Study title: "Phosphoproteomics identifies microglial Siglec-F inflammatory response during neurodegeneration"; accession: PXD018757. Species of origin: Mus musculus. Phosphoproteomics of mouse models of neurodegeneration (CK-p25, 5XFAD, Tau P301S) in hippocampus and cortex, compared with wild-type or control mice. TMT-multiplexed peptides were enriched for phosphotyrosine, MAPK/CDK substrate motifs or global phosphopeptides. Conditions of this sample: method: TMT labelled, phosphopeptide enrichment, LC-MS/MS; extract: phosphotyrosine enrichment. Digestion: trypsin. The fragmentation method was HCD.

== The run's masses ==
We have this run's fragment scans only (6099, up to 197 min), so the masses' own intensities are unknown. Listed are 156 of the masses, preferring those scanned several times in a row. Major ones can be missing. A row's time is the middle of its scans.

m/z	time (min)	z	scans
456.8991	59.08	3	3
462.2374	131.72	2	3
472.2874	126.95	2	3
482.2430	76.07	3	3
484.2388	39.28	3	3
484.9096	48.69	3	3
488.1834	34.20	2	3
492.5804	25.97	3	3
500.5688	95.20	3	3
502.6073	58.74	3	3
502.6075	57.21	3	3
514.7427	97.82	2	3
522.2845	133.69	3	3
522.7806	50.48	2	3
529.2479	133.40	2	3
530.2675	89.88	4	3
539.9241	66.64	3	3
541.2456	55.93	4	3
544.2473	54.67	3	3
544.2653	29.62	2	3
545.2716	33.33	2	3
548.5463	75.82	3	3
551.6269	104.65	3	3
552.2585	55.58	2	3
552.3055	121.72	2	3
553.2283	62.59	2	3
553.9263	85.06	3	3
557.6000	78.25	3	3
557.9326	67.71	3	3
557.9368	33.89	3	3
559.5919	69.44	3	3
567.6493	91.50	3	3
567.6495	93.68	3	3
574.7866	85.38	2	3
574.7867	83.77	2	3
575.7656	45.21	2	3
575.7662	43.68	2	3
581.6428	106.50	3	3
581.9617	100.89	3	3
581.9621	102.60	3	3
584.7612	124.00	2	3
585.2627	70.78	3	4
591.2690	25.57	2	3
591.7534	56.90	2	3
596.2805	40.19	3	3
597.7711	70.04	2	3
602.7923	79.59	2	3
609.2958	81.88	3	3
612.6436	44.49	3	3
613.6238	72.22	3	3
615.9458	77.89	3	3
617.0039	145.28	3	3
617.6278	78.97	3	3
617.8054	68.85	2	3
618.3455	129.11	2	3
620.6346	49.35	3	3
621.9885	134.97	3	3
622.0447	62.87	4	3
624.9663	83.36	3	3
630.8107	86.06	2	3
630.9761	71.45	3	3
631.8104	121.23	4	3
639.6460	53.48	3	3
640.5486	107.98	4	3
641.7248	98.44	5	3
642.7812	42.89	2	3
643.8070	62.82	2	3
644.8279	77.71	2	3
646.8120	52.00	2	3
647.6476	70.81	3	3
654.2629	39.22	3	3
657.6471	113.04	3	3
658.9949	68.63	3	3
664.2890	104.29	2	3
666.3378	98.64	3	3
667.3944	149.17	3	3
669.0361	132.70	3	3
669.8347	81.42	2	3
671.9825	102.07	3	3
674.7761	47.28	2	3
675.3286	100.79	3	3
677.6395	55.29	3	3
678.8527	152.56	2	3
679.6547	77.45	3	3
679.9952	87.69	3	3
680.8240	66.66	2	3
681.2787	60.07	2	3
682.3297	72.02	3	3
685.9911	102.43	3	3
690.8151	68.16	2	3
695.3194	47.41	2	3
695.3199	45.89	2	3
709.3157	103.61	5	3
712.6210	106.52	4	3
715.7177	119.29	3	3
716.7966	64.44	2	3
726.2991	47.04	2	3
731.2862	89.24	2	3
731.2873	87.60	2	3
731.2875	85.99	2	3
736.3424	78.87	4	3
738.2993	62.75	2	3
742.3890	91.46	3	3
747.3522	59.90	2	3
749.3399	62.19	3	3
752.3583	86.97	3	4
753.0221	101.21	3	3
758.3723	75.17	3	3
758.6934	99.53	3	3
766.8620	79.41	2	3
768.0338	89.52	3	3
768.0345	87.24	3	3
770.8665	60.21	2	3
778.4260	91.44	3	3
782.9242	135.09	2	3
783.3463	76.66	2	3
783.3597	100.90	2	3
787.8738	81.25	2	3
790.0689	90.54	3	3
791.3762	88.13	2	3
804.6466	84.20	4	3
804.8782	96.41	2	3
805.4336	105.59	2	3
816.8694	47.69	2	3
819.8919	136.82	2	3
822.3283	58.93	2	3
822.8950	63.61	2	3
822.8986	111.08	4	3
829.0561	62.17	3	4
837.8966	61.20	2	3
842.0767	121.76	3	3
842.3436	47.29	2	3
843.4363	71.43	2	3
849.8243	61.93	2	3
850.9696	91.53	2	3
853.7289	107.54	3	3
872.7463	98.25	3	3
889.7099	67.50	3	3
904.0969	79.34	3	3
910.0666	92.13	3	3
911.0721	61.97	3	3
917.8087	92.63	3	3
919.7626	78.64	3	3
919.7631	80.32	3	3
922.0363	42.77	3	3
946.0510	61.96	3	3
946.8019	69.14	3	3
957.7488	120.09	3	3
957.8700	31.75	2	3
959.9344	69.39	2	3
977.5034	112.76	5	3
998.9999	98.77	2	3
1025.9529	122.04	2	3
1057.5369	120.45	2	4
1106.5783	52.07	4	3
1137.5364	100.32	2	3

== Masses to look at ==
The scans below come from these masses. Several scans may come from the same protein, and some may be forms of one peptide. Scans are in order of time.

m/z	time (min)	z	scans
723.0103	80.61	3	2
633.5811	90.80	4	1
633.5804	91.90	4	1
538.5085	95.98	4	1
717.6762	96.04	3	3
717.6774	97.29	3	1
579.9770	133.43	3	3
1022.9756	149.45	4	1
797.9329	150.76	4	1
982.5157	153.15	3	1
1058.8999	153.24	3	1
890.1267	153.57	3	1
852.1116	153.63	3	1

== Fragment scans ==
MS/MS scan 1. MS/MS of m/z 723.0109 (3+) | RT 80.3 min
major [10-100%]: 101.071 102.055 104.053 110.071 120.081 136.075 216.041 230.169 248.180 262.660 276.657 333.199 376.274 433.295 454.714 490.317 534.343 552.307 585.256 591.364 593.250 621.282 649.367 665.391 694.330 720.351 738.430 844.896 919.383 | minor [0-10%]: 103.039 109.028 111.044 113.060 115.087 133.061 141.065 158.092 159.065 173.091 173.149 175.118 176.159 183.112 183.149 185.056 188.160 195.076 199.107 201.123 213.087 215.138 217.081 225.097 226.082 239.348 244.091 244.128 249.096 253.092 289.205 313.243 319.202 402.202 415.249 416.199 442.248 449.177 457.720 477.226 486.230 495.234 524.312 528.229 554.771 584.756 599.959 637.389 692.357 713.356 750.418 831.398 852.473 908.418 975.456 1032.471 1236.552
Top hit: (+229.16)-QGHIY(+79.97)MEM(+15.99)NFTNK(+229.16)
How sure: 0.50
Alternatives: (+229.16)-QGHIY(+79.97)M(+15.99)EMNFTNK(+229.16) (confidence 0.35)
From: AP-2 complex subunit beta (Ap2b1, Q9DBG3)
Annotated peaks for the leading candidate: immonium Q = 101.071, immonium E = 102.055, immonium M = 104.053, immonium H = 110.071, immonium F = 120.081, immonium Y = 136.075, immonium Y(ph) = 216.041, tag ion = 230.169, b3++ = 276.657, b4++ = 333.199, y1 = 376.274, b2 = 415.249, b5++ = 454.714, y2 = 490.317, a3 = 524.312, b3 = 552.307, b7++ = 584.756, y3 = 591.364, b4 = 665.391, y4 = 738.430, y5 = 852.473, b5 = 908.418

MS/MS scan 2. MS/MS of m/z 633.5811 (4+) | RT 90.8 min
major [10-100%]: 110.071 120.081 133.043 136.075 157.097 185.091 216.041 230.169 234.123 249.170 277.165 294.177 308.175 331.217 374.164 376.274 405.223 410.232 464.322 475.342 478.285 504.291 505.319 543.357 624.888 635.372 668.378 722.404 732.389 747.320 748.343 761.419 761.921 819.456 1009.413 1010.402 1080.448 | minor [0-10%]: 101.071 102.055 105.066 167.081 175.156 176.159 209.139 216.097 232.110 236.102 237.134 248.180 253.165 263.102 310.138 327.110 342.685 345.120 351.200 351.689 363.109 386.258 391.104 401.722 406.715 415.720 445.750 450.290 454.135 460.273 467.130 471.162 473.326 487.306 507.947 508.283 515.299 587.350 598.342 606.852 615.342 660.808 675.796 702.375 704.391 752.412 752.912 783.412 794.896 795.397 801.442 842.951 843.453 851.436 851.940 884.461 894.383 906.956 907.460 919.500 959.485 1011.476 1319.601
Top hit: (+229.16)-TFHSQLLRPPDYVY(+79.97)EK(+229.16)
How sure: 0.85
Alternatives: (+229.16)-TFHSQLLRPPDY(+79.97)VYEK(+229.16) (confidence 0.10)
From: Transmembrane protein 132B (Tmem132b, F7BAB2)
Annotated peaks for the leading candidate: immonium Q = 101.071, immonium E = 102.055, immonium H = 110.071, immonium F = 120.081, immonium Y = 136.075, immonium Y(ph) = 216.041, tag ion = 230.169, y2++ = 253.165, b3++ = 308.175, PPD internal = 310.138, b1 = 331.217, b4-H2O++ = 342.685, b4++ = 351.689, y1 = 376.274, b5-H2O++ = 406.715, b5++ = 415.720, a2 = 450.290, b2-H2O = 460.273, b2 = 478.285, y2-H2O = 487.306, y2 = 505.319, b11+++ = 507.947, b11+++ isotope = 508.283, a3 = 587.350, b8-NH3++ = 598.342, b8++ = 606.852, b3 = 615.342, b4 = 702.375, y3 = 748.343, b11-H2O++ = 752.412, b11-NH3++ = 752.912, b11++ = 761.419, b11++ isotope = 761.921, y10++ = 794.896, y10++ isotope = 795.397, b12++ = 842.951, b12++ isotope = 843.453, y11++ = 851.436, y12-NH3++ = 906.956, y12-NH3++ isotope = 907.460, y8 = 1319.601

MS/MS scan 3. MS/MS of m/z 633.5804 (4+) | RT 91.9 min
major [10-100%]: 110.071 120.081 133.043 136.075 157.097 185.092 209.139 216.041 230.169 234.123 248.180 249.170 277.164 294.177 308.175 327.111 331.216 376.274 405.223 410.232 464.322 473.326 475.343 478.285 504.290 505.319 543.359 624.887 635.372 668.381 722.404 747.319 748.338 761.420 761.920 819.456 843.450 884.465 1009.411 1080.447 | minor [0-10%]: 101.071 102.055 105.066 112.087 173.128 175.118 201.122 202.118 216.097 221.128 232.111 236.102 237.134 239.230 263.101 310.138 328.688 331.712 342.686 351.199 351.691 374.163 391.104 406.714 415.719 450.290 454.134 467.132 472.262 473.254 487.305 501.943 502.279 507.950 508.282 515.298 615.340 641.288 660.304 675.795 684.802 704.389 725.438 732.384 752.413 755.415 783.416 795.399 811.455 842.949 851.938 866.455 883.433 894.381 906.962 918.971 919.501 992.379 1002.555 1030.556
Same precursor as scan 2. Shared peaks include scan 2's b4++, b5++, b11++, b11+++, b12++, y1, y2 and y3.
Top hit: (+229.16)-TFHSQLLRPPDYVY(+79.97)EK(+229.16)
How sure: 0.75
Alternatives: (+229.16)-TFHSQLLRPPDY(+79.97)VYEK(+229.16) (confidence 0.20)
From: Transmembrane protein 132B (Tmem132b, F7BAB2)
Annotated peaks for the leading candidate: immonium Q = 101.071, immonium E = 102.055, immonium H = 110.071, immonium R-NH3 = 112.087, immonium F = 120.081, immonium Y = 136.075, immonium Y(ph) = 216.041, tag ion = 230.169, b3++ = 308.175, PPD internal = 310.138, b1 = 331.216, b4-H2O++ = 342.686, b4++ = 351.691, y1 = 376.274, b5-H2O++ = 406.714, b5++ = 415.719, a2 = 450.290, b6++ = 472.262, b2 = 478.285, y2-H2O = 487.305, y2 = 505.319, b11+++ = 507.950, b11+++ isotope = 508.282, b3 = 615.340, y8++ = 660.304, y3 = 748.338, b11-H2O++ = 752.413, b11++ = 761.420, b11++ isotope = 761.920, b12++ = 842.949, b12++ isotope = 843.450, y12-NH3++ = 906.962

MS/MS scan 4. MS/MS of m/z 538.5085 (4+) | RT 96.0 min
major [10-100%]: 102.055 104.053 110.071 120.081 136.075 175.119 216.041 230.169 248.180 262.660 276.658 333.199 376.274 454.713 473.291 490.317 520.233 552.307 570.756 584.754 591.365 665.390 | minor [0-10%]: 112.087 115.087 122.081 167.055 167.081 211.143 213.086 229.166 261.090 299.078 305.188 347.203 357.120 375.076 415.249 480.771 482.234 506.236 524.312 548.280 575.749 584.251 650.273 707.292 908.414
Top hit: (+229.16)-QGHIY(+79.97)MEMNFTNK(+229.16)
How sure: 0.99
From: AP-2 complex subunit beta (Ap2b1, Q9DBG3)
Annotated peaks: immonium E = 102.055, immonium M = 104.053, immonium H = 110.071, immonium F = 120.081, immonium Y = 136.075, immonium Y(ph) = 216.041, tag ion = 230.169, ME internal = 261.090, b3++ = 276.658, b4++ = 333.199, IY(+79.97) internal = 357.120, Y(+79.97)M internal = 375.076, y1 = 376.274, b2 = 415.249, b5++ = 454.713, y2-NH3 = 473.291, y2 = 490.317, b6++ = 520.233, a3 = 524.312, b3 = 552.307, b7-H2O++ = 575.749, b7++ = 584.754, y3 = 591.365, b8++ = 650.273, b4 = 665.390, b9++ = 707.292, b5 = 908.414

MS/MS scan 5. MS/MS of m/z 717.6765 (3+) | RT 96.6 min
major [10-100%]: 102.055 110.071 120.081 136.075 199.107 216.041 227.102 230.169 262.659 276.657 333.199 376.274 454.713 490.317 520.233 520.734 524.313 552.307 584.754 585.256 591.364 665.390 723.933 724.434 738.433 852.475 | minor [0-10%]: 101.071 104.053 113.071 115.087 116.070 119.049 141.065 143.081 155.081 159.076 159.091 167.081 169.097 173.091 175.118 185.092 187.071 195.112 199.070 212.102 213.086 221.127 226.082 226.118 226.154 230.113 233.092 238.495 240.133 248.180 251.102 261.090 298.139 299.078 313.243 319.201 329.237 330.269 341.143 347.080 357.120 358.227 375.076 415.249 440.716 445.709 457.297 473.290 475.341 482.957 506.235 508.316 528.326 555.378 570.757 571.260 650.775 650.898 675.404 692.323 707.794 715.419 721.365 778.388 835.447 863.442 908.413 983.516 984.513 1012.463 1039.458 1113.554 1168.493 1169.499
Same neutral mass as scan 4, in a different charge state. Recurring here: scan 4's b4++, b5, b5++, b6++, b7++, y1, y2 and y3.
Top hit: (+229.16)-QGHIY(+79.97)MEMNFTNK(+229.16)
How sure: 0.99
From: AP-2 complex subunit beta (Ap2b1, Q9DBG3)
Annotated peaks: immonium Q = 101.071, immonium E = 102.055, immonium M = 104.053, immonium H = 110.071, immonium F = 120.081, immonium Y = 136.075, immonium Y(ph) = 216.041, tag ion = 230.169, ME-CO internal = 233.092, ME internal = 261.090, b3++ = 276.657, b4++ = 333.199, Y(+79.97)M-CO internal = 347.080, IY(+79.97) internal = 357.120, b1 = 358.227, Y(+79.97)M internal = 375.076, y1 = 376.274, b2 = 415.249, b5-H2O++ = 445.709, b5++ = 454.713, y2-NH3 = 473.290, y2 = 490.317, b6++ = 520.233, b6++ isotope = 520.734, a3 = 524.313, b3 = 552.307, b7++ = 584.754, b7++ isotope = 585.256, y3 = 591.364, b4 = 665.390, y4 = 738.433, y5-NH3 = 835.447, y5 = 852.475, b5 = 908.413, y6 = 983.516, b6 = 1039.458, b7 = 1168.493

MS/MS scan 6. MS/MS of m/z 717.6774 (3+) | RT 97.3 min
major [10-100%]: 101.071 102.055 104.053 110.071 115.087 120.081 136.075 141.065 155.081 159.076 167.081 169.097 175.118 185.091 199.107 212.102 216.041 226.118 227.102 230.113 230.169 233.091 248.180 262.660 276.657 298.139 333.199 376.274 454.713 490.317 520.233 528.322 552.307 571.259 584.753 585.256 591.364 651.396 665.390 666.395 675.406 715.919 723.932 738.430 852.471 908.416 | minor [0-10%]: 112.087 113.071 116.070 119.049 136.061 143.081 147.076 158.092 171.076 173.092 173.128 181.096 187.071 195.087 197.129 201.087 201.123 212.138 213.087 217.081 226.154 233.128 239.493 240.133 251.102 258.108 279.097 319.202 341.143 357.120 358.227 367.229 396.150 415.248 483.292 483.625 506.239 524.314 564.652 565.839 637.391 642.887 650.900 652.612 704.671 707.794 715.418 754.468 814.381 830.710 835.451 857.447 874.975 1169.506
Same precursor as scan 5. Shared peaks include scan 5's b5++, b6++, b7++, y1, y2, y3, y4 and y5.
Top hit: (+229.16)-QGHIY(+79.97)MEMNFTNK(+229.16)
How sure: 0.99
From: AP-2 complex subunit beta (Ap2b1, Q9DBG3)
Annotated peaks: immonium Q = 101.071, immonium E = 102.055, immonium M = 104.053, immonium H = 110.071, immonium F = 120.081, immonium Y = 136.075, GH internal = 195.087, immonium Y(ph) = 216.041, tag ion = 230.169, b3++ = 276.657, b4++ = 333.199, IY(+79.97) internal = 357.120, b1 = 358.227, y1 = 376.274, b2 = 415.248, b5++ = 454.713, y2 = 490.317, b6++ = 520.233, a3 = 524.314, b3 = 552.307, b7++ = 584.753, b7++ isotope = 585.256, y3 = 591.364, a4 = 637.391, b4 = 665.390, y4 = 738.430, y5-NH3 = 835.451, y5 = 852.471, b5 = 908.416

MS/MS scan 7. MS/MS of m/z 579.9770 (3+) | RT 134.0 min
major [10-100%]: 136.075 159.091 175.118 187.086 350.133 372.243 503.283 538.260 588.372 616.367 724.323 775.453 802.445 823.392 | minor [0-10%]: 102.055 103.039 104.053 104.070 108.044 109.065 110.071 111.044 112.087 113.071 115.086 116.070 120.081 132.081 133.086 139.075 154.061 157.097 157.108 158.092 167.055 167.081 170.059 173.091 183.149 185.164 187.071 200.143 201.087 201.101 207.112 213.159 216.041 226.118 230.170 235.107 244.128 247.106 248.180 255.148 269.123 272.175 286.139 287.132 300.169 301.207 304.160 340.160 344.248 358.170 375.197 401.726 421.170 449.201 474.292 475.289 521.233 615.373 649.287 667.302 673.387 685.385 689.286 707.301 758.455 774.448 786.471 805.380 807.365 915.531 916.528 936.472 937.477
Top hit: (+229.16)-AAMIWIVGEYAER
How sure: 0.99
From: AP-2 complex subunit beta (Ap2b1, Q9DBG3) (or a close relative)
Annotated peaks: immonium E = 102.055, immonium M = 104.053, immonium R-NH3 = 112.087, immonium Y = 136.075, VG internal = 157.097, y1-H2O = 157.108, y1-NH3 = 158.092, immonium W = 159.091, AE-CO internal = 173.091, y1 = 175.118, IV-CO internal = 185.164, GE internal = 187.071, AE internal = 201.087, YA-CO internal = 207.112, IV internal = 213.159, tag ion = 230.170, YA internal = 235.107, IW-CO internal = 272.175, VGE internal = 286.139, y2-NH3 = 287.132, IW internal = 300.169, b1 = 301.207, y2 = 304.160, a2 = 344.248, GEY internal = 350.133, y3-NH3 = 358.170, b2 = 372.243, y3 = 375.197, GEYA internal = 421.170, VGEY internal = 449.201, a3 = 475.289, b3 = 503.283, y4-NH3 = 521.233, y4 = 538.260, a4 = 588.372, b4 = 616.367, y5-H2O = 649.287, y5 = 667.302, y6-NH3 = 707.301, y6 = 724.323, a5 = 774.448, b5 = 802.445, y7-H2O = 805.380, y7 = 823.392, b6 = 915.531, b6 isotope = 916.528, y8 = 936.472, y8 isotope = 937.477

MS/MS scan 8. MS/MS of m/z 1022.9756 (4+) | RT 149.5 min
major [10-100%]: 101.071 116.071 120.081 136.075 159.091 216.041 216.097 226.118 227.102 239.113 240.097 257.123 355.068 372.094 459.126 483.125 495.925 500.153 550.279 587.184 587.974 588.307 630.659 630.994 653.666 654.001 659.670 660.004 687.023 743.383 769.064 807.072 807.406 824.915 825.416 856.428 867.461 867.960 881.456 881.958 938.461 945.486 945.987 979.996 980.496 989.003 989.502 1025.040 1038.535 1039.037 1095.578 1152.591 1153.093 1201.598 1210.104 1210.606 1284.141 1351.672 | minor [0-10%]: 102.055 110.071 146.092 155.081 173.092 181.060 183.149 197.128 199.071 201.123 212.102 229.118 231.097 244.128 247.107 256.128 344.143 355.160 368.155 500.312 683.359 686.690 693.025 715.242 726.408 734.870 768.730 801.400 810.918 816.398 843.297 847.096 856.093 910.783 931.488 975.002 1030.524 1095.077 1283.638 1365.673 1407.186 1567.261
Top hit: (+229.16)-NRPEERPTFEYIQSVLDDFYTATESQY(+79.97)QQQP
How sure: 0.40
Alternatives: (+229.16)-NRPEERPTFEYIQSVLDDFY(+79.97)TATESQYQQQP (confidence 0.40)
From: Tyrosine-protein kinase HCK (Hck, P08103)
Annotated peaks for the leading candidate: immonium Q = 101.071, immonium E = 102.055, y1 = 116.071, immonium F = 120.081, immonium Y = 136.075, immonium Y(ph) = 216.041, y2-H2O = 226.118, y2-NH3 = 227.102, y2 = 244.128, LDD internal = 344.143, y3-NH3 = 355.160, SQY(+79.97) internal = 459.126, b10+++ = 495.925, QY(+79.97)Q internal = 500.153, b2 = 500.312, b11+++ = 550.279, SQY(+79.97)Q internal = 587.184, b12+++ = 587.974, b12+++ isotope = 588.307, b13+++ = 630.659, b13+++ isotope = 630.994, b14+++ = 659.670, b14+++ isotope = 660.004, b4 = 726.408, b10-NH3++ = 734.870, b10++ = 743.383, b17+++ = 768.730, b17+++ isotope = 769.064, b18+++ = 807.072, b18+++ isotope = 807.406, b11-NH3++ = 816.398, b11++ = 824.915, b11++ isotope = 825.416, b19+++ = 856.093, b19+++ isotope = 856.428, b12++ = 881.456, b12++ isotope = 881.958, b13++ = 945.486, b13++ isotope = 945.987, b14-H2O++ = 979.996, b14-NH3++ = 980.496, b14++ = 989.003, b14++ isotope = 989.502, b15++ = 1038.535, b15++ isotope = 1039.037, b16++ = 1095.077, b16++ isotope = 1095.578, b17++ = 1152.591, b17++ isotope = 1153.093, b18-NH3++ = 1201.598, b18++ = 1210.104, b18++ isotope = 1210.606, b19++ = 1283.638, b19++ isotope = 1284.141, b21-NH3++ = 1407.186

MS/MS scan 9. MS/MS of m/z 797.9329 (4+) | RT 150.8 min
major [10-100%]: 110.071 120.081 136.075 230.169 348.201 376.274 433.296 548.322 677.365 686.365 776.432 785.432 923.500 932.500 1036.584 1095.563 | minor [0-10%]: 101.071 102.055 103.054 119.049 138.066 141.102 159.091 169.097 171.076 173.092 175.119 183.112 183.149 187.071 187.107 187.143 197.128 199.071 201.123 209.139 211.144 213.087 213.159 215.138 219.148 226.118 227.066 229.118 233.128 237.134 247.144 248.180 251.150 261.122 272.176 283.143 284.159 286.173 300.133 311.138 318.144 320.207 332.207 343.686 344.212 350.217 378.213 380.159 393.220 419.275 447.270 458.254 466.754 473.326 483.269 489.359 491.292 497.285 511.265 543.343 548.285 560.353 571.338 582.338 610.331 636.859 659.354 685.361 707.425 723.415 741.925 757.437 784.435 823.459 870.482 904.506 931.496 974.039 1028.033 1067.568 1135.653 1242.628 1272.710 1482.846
Top hit: (+229.16)-NNIDVFYFSTLYPLHVLFVEDGK(+229.16)
How sure: 0.99
From: AP-1 complex subunit beta-1 (Ap1b1, O35643)
Annotated peaks: immonium E = 102.055, immonium H = 110.071, immonium F = 120.081, immonium Y = 136.075, PL-CO internal = 183.149, TL-CO internal = 187.143, TL-H2O internal = 197.128, ID-CO internal = 201.123, HV-CO internal = 209.139, PL internal = 211.144, VL internal = 213.159, TL internal = 215.138, VF-CO internal = 219.148, ID internal = 229.118, tag ion = 230.169, YP-CO internal = 233.128, HV internal = 237.134, VF internal = 247.144, LH internal = 251.150, YP internal = 261.122, FY-CO internal = 283.143, FY internal = 311.138, b1 = 344.212, PLH internal = 348.201, LHV internal = 350.217, y1 = 376.274, y2 = 433.296, PLHV internal = 447.270, b2 = 458.254, HVLF internal = 497.285, YPLH internal = 511.265, a3 = 543.343, y3 = 548.322, PLHVL internal = 560.353, b3 = 571.338, y9++ = 636.859, y4-H2O = 659.354, y4 = 677.365, b4 = 686.365, PLHVLF internal = 707.425, y11++ = 741.925, a5 = 757.437, y5 = 776.432, b5 = 785.432, y12++ = 823.459, a6 = 904.506, y6 = 923.500, b6 = 932.500, y15++ = 974.039, y7 = 1036.584, a7 = 1067.568, b7 = 1095.563, y8 = 1135.653, b8 = 1242.628, y9 = 1272.710, y11 = 1482.846

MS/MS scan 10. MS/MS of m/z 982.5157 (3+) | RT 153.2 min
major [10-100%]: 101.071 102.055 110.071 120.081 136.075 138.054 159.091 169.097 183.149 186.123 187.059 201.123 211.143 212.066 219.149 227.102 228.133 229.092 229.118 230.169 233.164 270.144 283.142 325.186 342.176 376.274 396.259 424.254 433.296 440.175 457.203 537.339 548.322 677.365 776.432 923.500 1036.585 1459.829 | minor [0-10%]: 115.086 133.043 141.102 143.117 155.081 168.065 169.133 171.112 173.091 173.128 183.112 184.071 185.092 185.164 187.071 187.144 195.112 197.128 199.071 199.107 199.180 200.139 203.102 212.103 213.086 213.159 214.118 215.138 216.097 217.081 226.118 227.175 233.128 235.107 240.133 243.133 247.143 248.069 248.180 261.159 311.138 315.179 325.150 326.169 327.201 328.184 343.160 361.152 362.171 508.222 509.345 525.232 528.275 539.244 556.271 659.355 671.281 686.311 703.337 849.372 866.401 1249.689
Top hit: NNIDVFYFSC(+57.02)LIPLNVLFVEDGK(+229.16)
How sure: 0.99
From: AP-2 complex subunit beta (Ap2b1, Q9DBG3)
Annotated peaks: immonium E = 102.055, immonium F = 120.081, immonium C(cam) = 133.043, immonium Y = 136.075, IP-CO internal = 183.149, VL-CO internal = 185.164, NV-CO internal = 186.123, LI-CO internal = 199.180, NI-CO internal = 200.139, ID-CO internal = 201.123, IP internal = 211.143, b2-NH3 = 212.066, VL internal = 213.159, NV internal = 214.118, VF-CO internal = 219.149, LI internal = 227.175, NI internal = 228.133, b2 = 229.092, ID internal = 229.118, tag ion = 230.169, LF-CO internal = 233.164, FS internal = 235.107, VF internal = 247.143, SC(+57.02) internal = 248.069, LF internal = 261.159, FY-CO internal = 283.142, FY internal = 311.138, b3-NH3 = 325.150, PLN internal = 325.186, LNV internal = 327.201, IDV internal = 328.184, b3 = 342.176, NID internal = 343.160, SC(+57.02)L internal = 361.152, DVF internal = 362.171, y1 = 376.274, PLNV internal = 424.254, y2 = 433.296, b4-NH3 = 440.175, b4 = 457.203, FSC(+57.02)L internal = 508.222, DVFY internal = 525.232, a5 = 528.275, PLNVL internal = 537.339, b5-NH3 = 539.244, y3 = 548.322, b5 = 556.271, y4-H2O = 659.355, y4 = 677.365, b6-NH3 = 686.311, b6 = 703.337, y5 = 776.432, b7-NH3 = 849.372, b7 = 866.401, y6 = 923.500, y7 = 1036.585, y9 = 1249.689, y11 = 1459.829

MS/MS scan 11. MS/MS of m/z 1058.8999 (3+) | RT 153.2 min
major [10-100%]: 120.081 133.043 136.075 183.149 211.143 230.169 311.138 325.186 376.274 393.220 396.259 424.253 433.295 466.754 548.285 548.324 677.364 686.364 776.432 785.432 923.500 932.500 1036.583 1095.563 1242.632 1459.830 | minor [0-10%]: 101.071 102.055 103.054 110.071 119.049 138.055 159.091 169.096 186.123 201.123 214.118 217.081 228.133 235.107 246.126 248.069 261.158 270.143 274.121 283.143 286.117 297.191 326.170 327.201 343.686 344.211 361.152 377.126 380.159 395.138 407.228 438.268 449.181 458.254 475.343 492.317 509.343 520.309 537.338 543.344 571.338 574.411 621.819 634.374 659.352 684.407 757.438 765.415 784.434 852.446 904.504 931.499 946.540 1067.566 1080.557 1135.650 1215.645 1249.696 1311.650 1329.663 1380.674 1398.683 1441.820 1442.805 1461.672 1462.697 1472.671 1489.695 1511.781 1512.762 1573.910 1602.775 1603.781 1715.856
Against scan 10, the neutral mass is about 229.15 Da heavier. The peaks in common include scan 10's y2, y3, y4, y5, y6, y7, y9 and y11. Shifted by that mass: that scan's b2 to 458.254, b3 to 571.338, b4 to 686.364, b5 to 785.432, b6 to 932.500.
Top hit: (+229.16)-NNIDVFYFSC(+57.02)LIPLNVLFVEDGK(+229.16)
How sure: 0.99
From: AP-2 complex subunit beta (Ap2b1, Q9DBG3)
Annotated peaks: immonium E = 102.055, immonium F = 120.081, immonium C(cam) = 133.043, immonium Y = 136.075, IP-CO internal = 183.149, NV-CO internal = 186.123, IP internal = 211.143, NV internal = 214.118, NI internal = 228.133, tag ion = 230.169, FS internal = 235.107, C(+57.02)L-CO internal = 246.126, SC(+57.02) internal = 248.069, LF internal = 261.158, C(+57.02)L internal = 274.121, FY-CO internal = 283.143, FY internal = 311.138, PLN internal = 325.186, LNV internal = 327.201, b1 = 344.211, SC(+57.02)L internal = 361.152, y1 = 376.274, FSC(+57.02)-H2O internal = 377.126, FSC(+57.02) internal = 395.138, PLNV internal = 424.253, y2 = 433.295, IPLN internal = 438.268, b2 = 458.254, PLNVL internal = 537.338, a3 = 543.344, y3 = 548.324, b3 = 571.338, y4-H2O = 659.352, y4 = 677.364, PLNVLF internal = 684.407, b4 = 686.364, a5 = 757.438, y5 = 776.432, b5 = 785.432, a6 = 904.504, y6 = 923.500, b6 = 932.500, y7 = 1036.583, a7 = 1067.566, b7 = 1095.563, y8 = 1135.650, b8 = 1242.632, y9 = 1249.696, b9-H2O = 1311.650, b9 = 1329.663, y11-H2O = 1441.820, y11-NH3 = 1442.805, y11 = 1459.830, b10-NH3 = 1472.671, b10 = 1489.695, b11 = 1602.775, b11 isotope = 1603.781, b12 = 1715.856

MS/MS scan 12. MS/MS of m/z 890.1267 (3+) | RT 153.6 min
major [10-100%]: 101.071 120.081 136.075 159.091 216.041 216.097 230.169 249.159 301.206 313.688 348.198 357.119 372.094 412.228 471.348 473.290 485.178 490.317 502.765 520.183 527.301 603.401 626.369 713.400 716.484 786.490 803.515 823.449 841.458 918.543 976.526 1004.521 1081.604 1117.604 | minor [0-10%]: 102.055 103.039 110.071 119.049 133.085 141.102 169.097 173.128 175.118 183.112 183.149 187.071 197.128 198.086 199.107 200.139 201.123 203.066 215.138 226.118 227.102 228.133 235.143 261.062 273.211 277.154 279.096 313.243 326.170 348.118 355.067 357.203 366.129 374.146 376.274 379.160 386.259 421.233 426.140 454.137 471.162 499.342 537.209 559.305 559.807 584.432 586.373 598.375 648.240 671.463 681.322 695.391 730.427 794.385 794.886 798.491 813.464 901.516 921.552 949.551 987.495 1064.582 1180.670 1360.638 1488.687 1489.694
Top hit: (+229.16)-APEVSQYIY(+79.97)QVYDSILK(+229.16)N
How sure: 0.99
From: AP-2 complex subunit beta (Ap2b1, Q9DBG3)
Annotated peaks: immonium Q = 101.071, immonium E = 102.055, immonium Y = 136.075, SI-CO internal = 173.128, SI-H2O internal = 183.112, SQ-H2O internal = 198.086, PE-CO internal = 199.107, QV-CO internal = 200.139, SI internal = 201.123, DS internal = 203.066, immonium Y(ph) = 216.041, SQ internal = 216.097, PE internal = 227.102, QV internal = 228.133, tag ion = 230.169, YI-CO internal = 249.159, a1 = 273.211, YI internal = 277.154, YD internal = 279.096, b1 = 301.206, PEV internal = 326.170, YDS-H2O internal = 348.118, IY(+79.97) internal = 357.119, YDS internal = 366.129, Y(+79.97)Q internal = 372.094, SQY internal = 379.160, Y(+79.97)QV internal = 471.162, LK(+229.16) internal = 471.348, y2-NH3 = 473.290, IY(+79.97)Q internal = 485.178, y2 = 490.317, YIY(+79.97) internal = 520.183, b3 = 527.301, ILK(+229.16) internal = 584.432, y3-NH3 = 586.373, a4 = 598.375, y3 = 603.401, b4 = 626.369, QYIY(+79.97) internal = 648.240, SILK(+229.16) internal = 671.463, b5-H2O = 695.391, b5 = 713.400, y4 = 716.484, y5-NH3 = 786.490, y5 = 803.515, a6 = 813.464, b6-H2O = 823.449, b6 = 841.458, y6-NH3 = 901.516, y6 = 918.543, a7 = 976.526, b7-NH3 = 987.495, b7 = 1004.521, y7-NH3 = 1064.582, y7 = 1081.604, b8 = 1117.604, y8 = 1180.670, b9 = 1360.638, b10 = 1488.687, b10 isotope = 1489.694

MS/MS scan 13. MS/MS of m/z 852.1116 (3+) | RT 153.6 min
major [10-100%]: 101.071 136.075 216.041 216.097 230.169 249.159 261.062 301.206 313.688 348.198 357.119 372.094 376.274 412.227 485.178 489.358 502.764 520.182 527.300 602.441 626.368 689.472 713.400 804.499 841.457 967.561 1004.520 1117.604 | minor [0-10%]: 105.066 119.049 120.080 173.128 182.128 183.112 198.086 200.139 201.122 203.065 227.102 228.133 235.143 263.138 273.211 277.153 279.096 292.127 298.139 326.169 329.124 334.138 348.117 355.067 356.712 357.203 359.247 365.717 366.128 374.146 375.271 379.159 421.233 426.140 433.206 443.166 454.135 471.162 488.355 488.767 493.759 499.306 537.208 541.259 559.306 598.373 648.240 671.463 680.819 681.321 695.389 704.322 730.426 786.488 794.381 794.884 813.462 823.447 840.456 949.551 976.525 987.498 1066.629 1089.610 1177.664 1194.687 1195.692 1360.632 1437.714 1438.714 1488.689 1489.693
Compared with scan 12, the neutral mass is about 114.05 Da lighter. The peaks in common include scan 12's b3, b4, b5, b6, b7, b8, b9 and b10. Shifted by that mass: that scan's y2 to 376.274 (y1 here), y3 to 489.358 (y2 here), y4 to 602.441 (y3 here), y5 to 689.472 (y4 here), y6 to 804.499 (y5 here).
Top hit: (+229.16)-APEVSQYIY(+79.97)QVYDSILK(+229.16)
How sure: 0.99
From: AP-2 complex subunit beta (Ap2b1, Q9DBG3)
Annotated peaks: immonium Q = 101.071, immonium Y = 136.075, SI-CO internal = 173.128, SI-H2O internal = 183.112, SQ-H2O internal = 198.086, QV-CO internal = 200.139, SI internal = 201.122, DS internal = 203.065, immonium Y(ph) = 216.041, SQ internal = 216.097, PE internal = 227.102, QV internal = 228.133, tag ion = 230.169, VY-CO internal = 235.143, YI-CO internal = 249.159, VY internal = 263.138, a1 = 273.211, YI internal = 277.153, YD internal = 279.096, QY internal = 292.127, b1 = 301.206, PEV internal = 326.169, IY(+79.97)-CO internal = 329.124, YDS-H2O internal = 348.117, IY(+79.97) internal = 357.119, y1-NH3 = 359.247, YDS internal = 366.128, Y(+79.97)Q internal = 372.094, y1 = 376.274, SQY internal = 379.159, Y(+79.97)QV internal = 471.162, IY(+79.97)Q internal = 485.178, y2 = 489.358, a3 = 499.306, YIY(+79.97) internal = 520.182, b3 = 527.300, PEVSQ internal = 541.259, a4 = 598.373, y3 = 602.441, b4 = 626.368, QYIY(+79.97) internal = 648.240, y4-H2O = 671.463, y4 = 689.472, b5-H2O = 695.389, PEVSQY internal = 704.322, b5 = 713.400, y5-H2O = 786.488, y5 = 804.499, a6 = 813.462, b6-H2O = 823.447, b6 = 841.457, y6-H2O = 949.551, y6 = 967.561, a7 = 976.525, b7-NH3 = 987.498, b7 = 1004.520, y7 = 1066.629, a8 = 1089.610, b8 = 1117.604, y8-NH3 = 1177.664, y8 = 1194.687, y8 isotope = 1195.692, b9 = 1360.632, y9 = 1437.714, y9 isotope = 1438.714, b10 = 1488.689, b10 isotope = 1489.693

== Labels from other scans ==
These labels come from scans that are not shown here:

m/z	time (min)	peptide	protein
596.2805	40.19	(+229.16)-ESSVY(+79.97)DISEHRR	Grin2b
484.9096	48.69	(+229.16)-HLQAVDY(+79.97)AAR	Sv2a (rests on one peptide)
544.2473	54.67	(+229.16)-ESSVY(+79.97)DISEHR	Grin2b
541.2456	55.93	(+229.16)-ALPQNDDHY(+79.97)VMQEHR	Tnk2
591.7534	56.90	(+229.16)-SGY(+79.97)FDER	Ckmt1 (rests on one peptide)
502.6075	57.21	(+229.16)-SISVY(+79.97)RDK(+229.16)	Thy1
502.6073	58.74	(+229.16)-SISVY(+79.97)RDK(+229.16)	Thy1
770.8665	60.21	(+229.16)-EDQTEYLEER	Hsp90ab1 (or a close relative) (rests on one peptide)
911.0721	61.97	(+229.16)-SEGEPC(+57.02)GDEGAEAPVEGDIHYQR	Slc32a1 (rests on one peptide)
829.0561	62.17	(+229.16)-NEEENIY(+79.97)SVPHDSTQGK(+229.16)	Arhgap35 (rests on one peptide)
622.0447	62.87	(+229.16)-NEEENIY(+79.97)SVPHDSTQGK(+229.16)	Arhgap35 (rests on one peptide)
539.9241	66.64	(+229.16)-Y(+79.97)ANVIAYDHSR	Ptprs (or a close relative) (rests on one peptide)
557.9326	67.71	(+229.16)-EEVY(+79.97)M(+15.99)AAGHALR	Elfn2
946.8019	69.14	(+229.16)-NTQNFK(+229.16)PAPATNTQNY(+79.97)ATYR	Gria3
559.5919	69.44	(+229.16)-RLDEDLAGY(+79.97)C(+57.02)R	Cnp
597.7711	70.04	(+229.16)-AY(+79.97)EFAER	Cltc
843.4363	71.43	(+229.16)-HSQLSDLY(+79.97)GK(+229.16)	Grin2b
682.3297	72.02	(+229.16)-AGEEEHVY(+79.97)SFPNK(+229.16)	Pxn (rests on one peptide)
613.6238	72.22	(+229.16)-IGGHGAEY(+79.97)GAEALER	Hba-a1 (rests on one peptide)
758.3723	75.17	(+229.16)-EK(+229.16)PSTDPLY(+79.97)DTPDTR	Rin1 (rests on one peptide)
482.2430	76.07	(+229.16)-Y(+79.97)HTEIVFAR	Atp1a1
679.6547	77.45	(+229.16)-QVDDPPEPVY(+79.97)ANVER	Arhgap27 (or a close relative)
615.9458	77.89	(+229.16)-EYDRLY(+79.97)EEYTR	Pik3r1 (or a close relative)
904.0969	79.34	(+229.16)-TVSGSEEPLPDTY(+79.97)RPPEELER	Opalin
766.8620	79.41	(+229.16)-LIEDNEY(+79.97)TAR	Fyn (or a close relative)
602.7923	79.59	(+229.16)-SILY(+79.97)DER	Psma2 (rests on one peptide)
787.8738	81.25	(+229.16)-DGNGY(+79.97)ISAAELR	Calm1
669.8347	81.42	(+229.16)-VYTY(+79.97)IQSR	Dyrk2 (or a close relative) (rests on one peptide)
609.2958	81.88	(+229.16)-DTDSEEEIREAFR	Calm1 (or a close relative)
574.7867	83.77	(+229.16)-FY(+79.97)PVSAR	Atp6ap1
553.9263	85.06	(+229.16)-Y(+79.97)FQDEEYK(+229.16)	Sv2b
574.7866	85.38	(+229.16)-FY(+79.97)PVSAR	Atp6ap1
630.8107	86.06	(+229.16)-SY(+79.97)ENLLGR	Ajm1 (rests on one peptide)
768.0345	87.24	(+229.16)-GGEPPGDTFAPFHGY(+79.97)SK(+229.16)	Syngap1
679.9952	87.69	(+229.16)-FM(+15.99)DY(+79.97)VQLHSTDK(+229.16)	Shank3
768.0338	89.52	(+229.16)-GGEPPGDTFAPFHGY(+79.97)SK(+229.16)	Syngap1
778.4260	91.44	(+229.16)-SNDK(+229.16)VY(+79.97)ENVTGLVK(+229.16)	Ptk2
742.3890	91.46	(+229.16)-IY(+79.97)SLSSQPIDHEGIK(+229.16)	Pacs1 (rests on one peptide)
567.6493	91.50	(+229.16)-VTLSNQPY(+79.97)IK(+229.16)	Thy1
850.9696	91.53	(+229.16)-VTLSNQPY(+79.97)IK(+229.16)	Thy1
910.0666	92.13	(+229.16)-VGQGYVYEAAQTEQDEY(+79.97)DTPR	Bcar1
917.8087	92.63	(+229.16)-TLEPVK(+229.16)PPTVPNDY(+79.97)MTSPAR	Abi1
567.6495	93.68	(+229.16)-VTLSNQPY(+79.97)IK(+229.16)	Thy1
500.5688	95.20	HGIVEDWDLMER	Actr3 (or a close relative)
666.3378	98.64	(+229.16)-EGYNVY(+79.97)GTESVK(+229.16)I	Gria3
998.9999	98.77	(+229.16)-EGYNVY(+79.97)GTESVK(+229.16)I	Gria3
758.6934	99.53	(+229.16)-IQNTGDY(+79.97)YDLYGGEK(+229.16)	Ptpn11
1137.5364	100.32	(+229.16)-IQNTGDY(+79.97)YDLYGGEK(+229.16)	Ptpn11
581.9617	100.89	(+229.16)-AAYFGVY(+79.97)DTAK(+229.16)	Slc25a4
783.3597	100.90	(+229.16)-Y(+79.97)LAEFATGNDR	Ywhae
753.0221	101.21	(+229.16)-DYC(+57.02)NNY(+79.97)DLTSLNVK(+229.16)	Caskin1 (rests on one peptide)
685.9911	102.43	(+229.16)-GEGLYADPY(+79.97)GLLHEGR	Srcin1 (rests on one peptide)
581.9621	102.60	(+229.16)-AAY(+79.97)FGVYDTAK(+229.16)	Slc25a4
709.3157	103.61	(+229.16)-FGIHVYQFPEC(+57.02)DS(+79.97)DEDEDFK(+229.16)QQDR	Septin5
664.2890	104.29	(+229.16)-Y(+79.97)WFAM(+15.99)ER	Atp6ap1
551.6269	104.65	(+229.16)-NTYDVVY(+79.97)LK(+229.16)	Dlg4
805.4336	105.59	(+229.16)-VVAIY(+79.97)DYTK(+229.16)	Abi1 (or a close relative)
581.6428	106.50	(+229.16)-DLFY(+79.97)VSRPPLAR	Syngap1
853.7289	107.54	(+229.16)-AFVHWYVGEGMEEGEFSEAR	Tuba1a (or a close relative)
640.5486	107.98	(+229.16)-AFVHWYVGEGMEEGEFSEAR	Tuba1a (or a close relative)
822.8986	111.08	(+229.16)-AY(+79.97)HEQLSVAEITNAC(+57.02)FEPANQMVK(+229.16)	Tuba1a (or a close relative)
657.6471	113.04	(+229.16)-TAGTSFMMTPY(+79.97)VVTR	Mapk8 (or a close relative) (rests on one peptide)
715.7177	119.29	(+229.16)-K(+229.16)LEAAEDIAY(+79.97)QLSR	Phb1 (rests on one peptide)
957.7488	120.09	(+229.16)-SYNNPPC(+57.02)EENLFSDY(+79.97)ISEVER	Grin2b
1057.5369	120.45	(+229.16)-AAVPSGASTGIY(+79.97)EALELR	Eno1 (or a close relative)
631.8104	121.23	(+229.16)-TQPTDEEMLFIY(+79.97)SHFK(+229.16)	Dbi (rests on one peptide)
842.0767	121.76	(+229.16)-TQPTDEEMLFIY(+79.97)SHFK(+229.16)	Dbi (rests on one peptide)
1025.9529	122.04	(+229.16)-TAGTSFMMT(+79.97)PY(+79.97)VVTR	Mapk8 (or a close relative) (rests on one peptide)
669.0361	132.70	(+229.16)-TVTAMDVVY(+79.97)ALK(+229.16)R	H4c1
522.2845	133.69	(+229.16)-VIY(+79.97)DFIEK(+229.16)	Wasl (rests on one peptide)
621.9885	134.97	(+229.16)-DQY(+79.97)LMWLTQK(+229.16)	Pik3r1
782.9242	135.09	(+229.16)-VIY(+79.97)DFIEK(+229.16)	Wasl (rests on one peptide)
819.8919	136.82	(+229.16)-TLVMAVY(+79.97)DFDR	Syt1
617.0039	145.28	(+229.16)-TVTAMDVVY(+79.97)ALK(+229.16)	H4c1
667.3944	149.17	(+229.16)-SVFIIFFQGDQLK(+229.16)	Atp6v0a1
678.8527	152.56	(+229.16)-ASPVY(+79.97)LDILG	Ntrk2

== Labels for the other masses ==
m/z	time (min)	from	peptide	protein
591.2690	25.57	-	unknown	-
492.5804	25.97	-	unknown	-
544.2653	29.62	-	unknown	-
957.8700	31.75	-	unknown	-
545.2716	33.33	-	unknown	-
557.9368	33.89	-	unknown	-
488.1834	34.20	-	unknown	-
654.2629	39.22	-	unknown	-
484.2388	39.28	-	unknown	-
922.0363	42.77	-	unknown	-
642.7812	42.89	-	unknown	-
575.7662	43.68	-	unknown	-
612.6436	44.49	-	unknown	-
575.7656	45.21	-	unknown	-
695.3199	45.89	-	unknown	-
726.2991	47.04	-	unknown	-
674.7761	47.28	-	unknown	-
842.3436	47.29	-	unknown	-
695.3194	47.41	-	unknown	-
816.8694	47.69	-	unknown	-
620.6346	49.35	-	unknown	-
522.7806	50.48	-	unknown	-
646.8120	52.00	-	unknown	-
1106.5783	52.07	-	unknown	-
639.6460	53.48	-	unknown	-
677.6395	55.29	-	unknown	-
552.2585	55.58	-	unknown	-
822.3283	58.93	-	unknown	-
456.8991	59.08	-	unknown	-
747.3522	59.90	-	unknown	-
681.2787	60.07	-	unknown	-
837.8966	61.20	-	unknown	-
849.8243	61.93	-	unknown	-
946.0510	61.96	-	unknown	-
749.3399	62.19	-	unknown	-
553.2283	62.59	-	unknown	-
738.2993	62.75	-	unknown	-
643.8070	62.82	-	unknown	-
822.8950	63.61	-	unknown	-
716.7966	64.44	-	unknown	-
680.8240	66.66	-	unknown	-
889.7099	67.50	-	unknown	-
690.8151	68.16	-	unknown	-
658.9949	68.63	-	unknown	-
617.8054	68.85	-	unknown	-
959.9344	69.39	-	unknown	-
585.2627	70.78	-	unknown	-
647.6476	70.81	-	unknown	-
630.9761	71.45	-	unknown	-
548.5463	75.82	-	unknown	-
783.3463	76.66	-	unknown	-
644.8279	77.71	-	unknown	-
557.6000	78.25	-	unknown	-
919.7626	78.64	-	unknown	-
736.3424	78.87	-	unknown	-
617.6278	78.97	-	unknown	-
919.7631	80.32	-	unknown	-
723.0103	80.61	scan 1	(+229.16)-QGHIY(+79.97)MEM(+15.99)NFTNK(+229.16) (site uncertain)	Ap2b1
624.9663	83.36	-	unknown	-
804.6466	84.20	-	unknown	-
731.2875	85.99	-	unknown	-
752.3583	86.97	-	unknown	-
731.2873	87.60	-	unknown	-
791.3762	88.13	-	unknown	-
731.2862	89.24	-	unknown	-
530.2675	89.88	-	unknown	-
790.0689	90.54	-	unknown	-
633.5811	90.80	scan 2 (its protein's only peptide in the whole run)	(+229.16)-TFHSQLLRPPDYVY(+79.97)EK(+229.16) (site uncertain)	Tmem132b (rests on one peptide)
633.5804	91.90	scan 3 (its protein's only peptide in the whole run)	(+229.16)-TFHSQLLRPPDYVY(+79.97)EK(+229.16) (site uncertain)	Tmem132b (rests on one peptide)
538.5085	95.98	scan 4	(+229.16)-QGHIY(+79.97)MEMNFTNK(+229.16)	Ap2b1
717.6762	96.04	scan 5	(+229.16)-QGHIY(+79.97)MEMNFTNK(+229.16)	Ap2b1
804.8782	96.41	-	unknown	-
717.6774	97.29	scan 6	(+229.16)-QGHIY(+79.97)MEMNFTNK(+229.16)	Ap2b1
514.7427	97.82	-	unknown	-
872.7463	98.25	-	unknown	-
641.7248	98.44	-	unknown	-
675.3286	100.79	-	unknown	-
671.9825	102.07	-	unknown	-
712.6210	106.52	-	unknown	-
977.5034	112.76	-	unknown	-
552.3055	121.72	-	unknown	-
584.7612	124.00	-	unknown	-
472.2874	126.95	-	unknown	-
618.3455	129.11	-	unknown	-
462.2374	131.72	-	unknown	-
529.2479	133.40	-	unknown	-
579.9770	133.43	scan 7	(+229.16)-AAMIWIVGEYAER	Ap2b1 (or a close relative)
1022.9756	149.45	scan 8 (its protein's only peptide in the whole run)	(+229.16)-NRPEERPTFEYIQSVLDDFYTATESQY(+79.97)QQQP (site uncertain)	Hck (rests on one peptide)
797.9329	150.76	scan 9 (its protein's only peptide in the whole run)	(+229.16)-NNIDVFYFSTLYPLHVLFVEDGK(+229.16)	Ap1b1 (rests on one peptide)
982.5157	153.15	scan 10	NNIDVFYFSC(+57.02)LIPLNVLFVEDGK(+229.16)	Ap2b1
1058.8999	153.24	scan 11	(+229.16)-NNIDVFYFSC(+57.02)LIPLNVLFVEDGK(+229.16)	Ap2b1
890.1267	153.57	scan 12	(+229.16)-APEVSQYIY(+79.97)QVYDSILK(+229.16)N	Ap2b1
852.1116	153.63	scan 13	(+229.16)-APEVSQYIY(+79.97)QVYDSILK(+229.16)	Ap2b1

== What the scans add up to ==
- Scans 1, 4, 5, 6, 7, 10, 11, 12 and 13: 5 peptides of AP-2 complex subunit beta (Ap2b1, Q9DBG3). These scans cover residues 446-458, 733-745, 809-831 and 920-937 of its 937 residues. 1 of the peptides could also come from a close relative.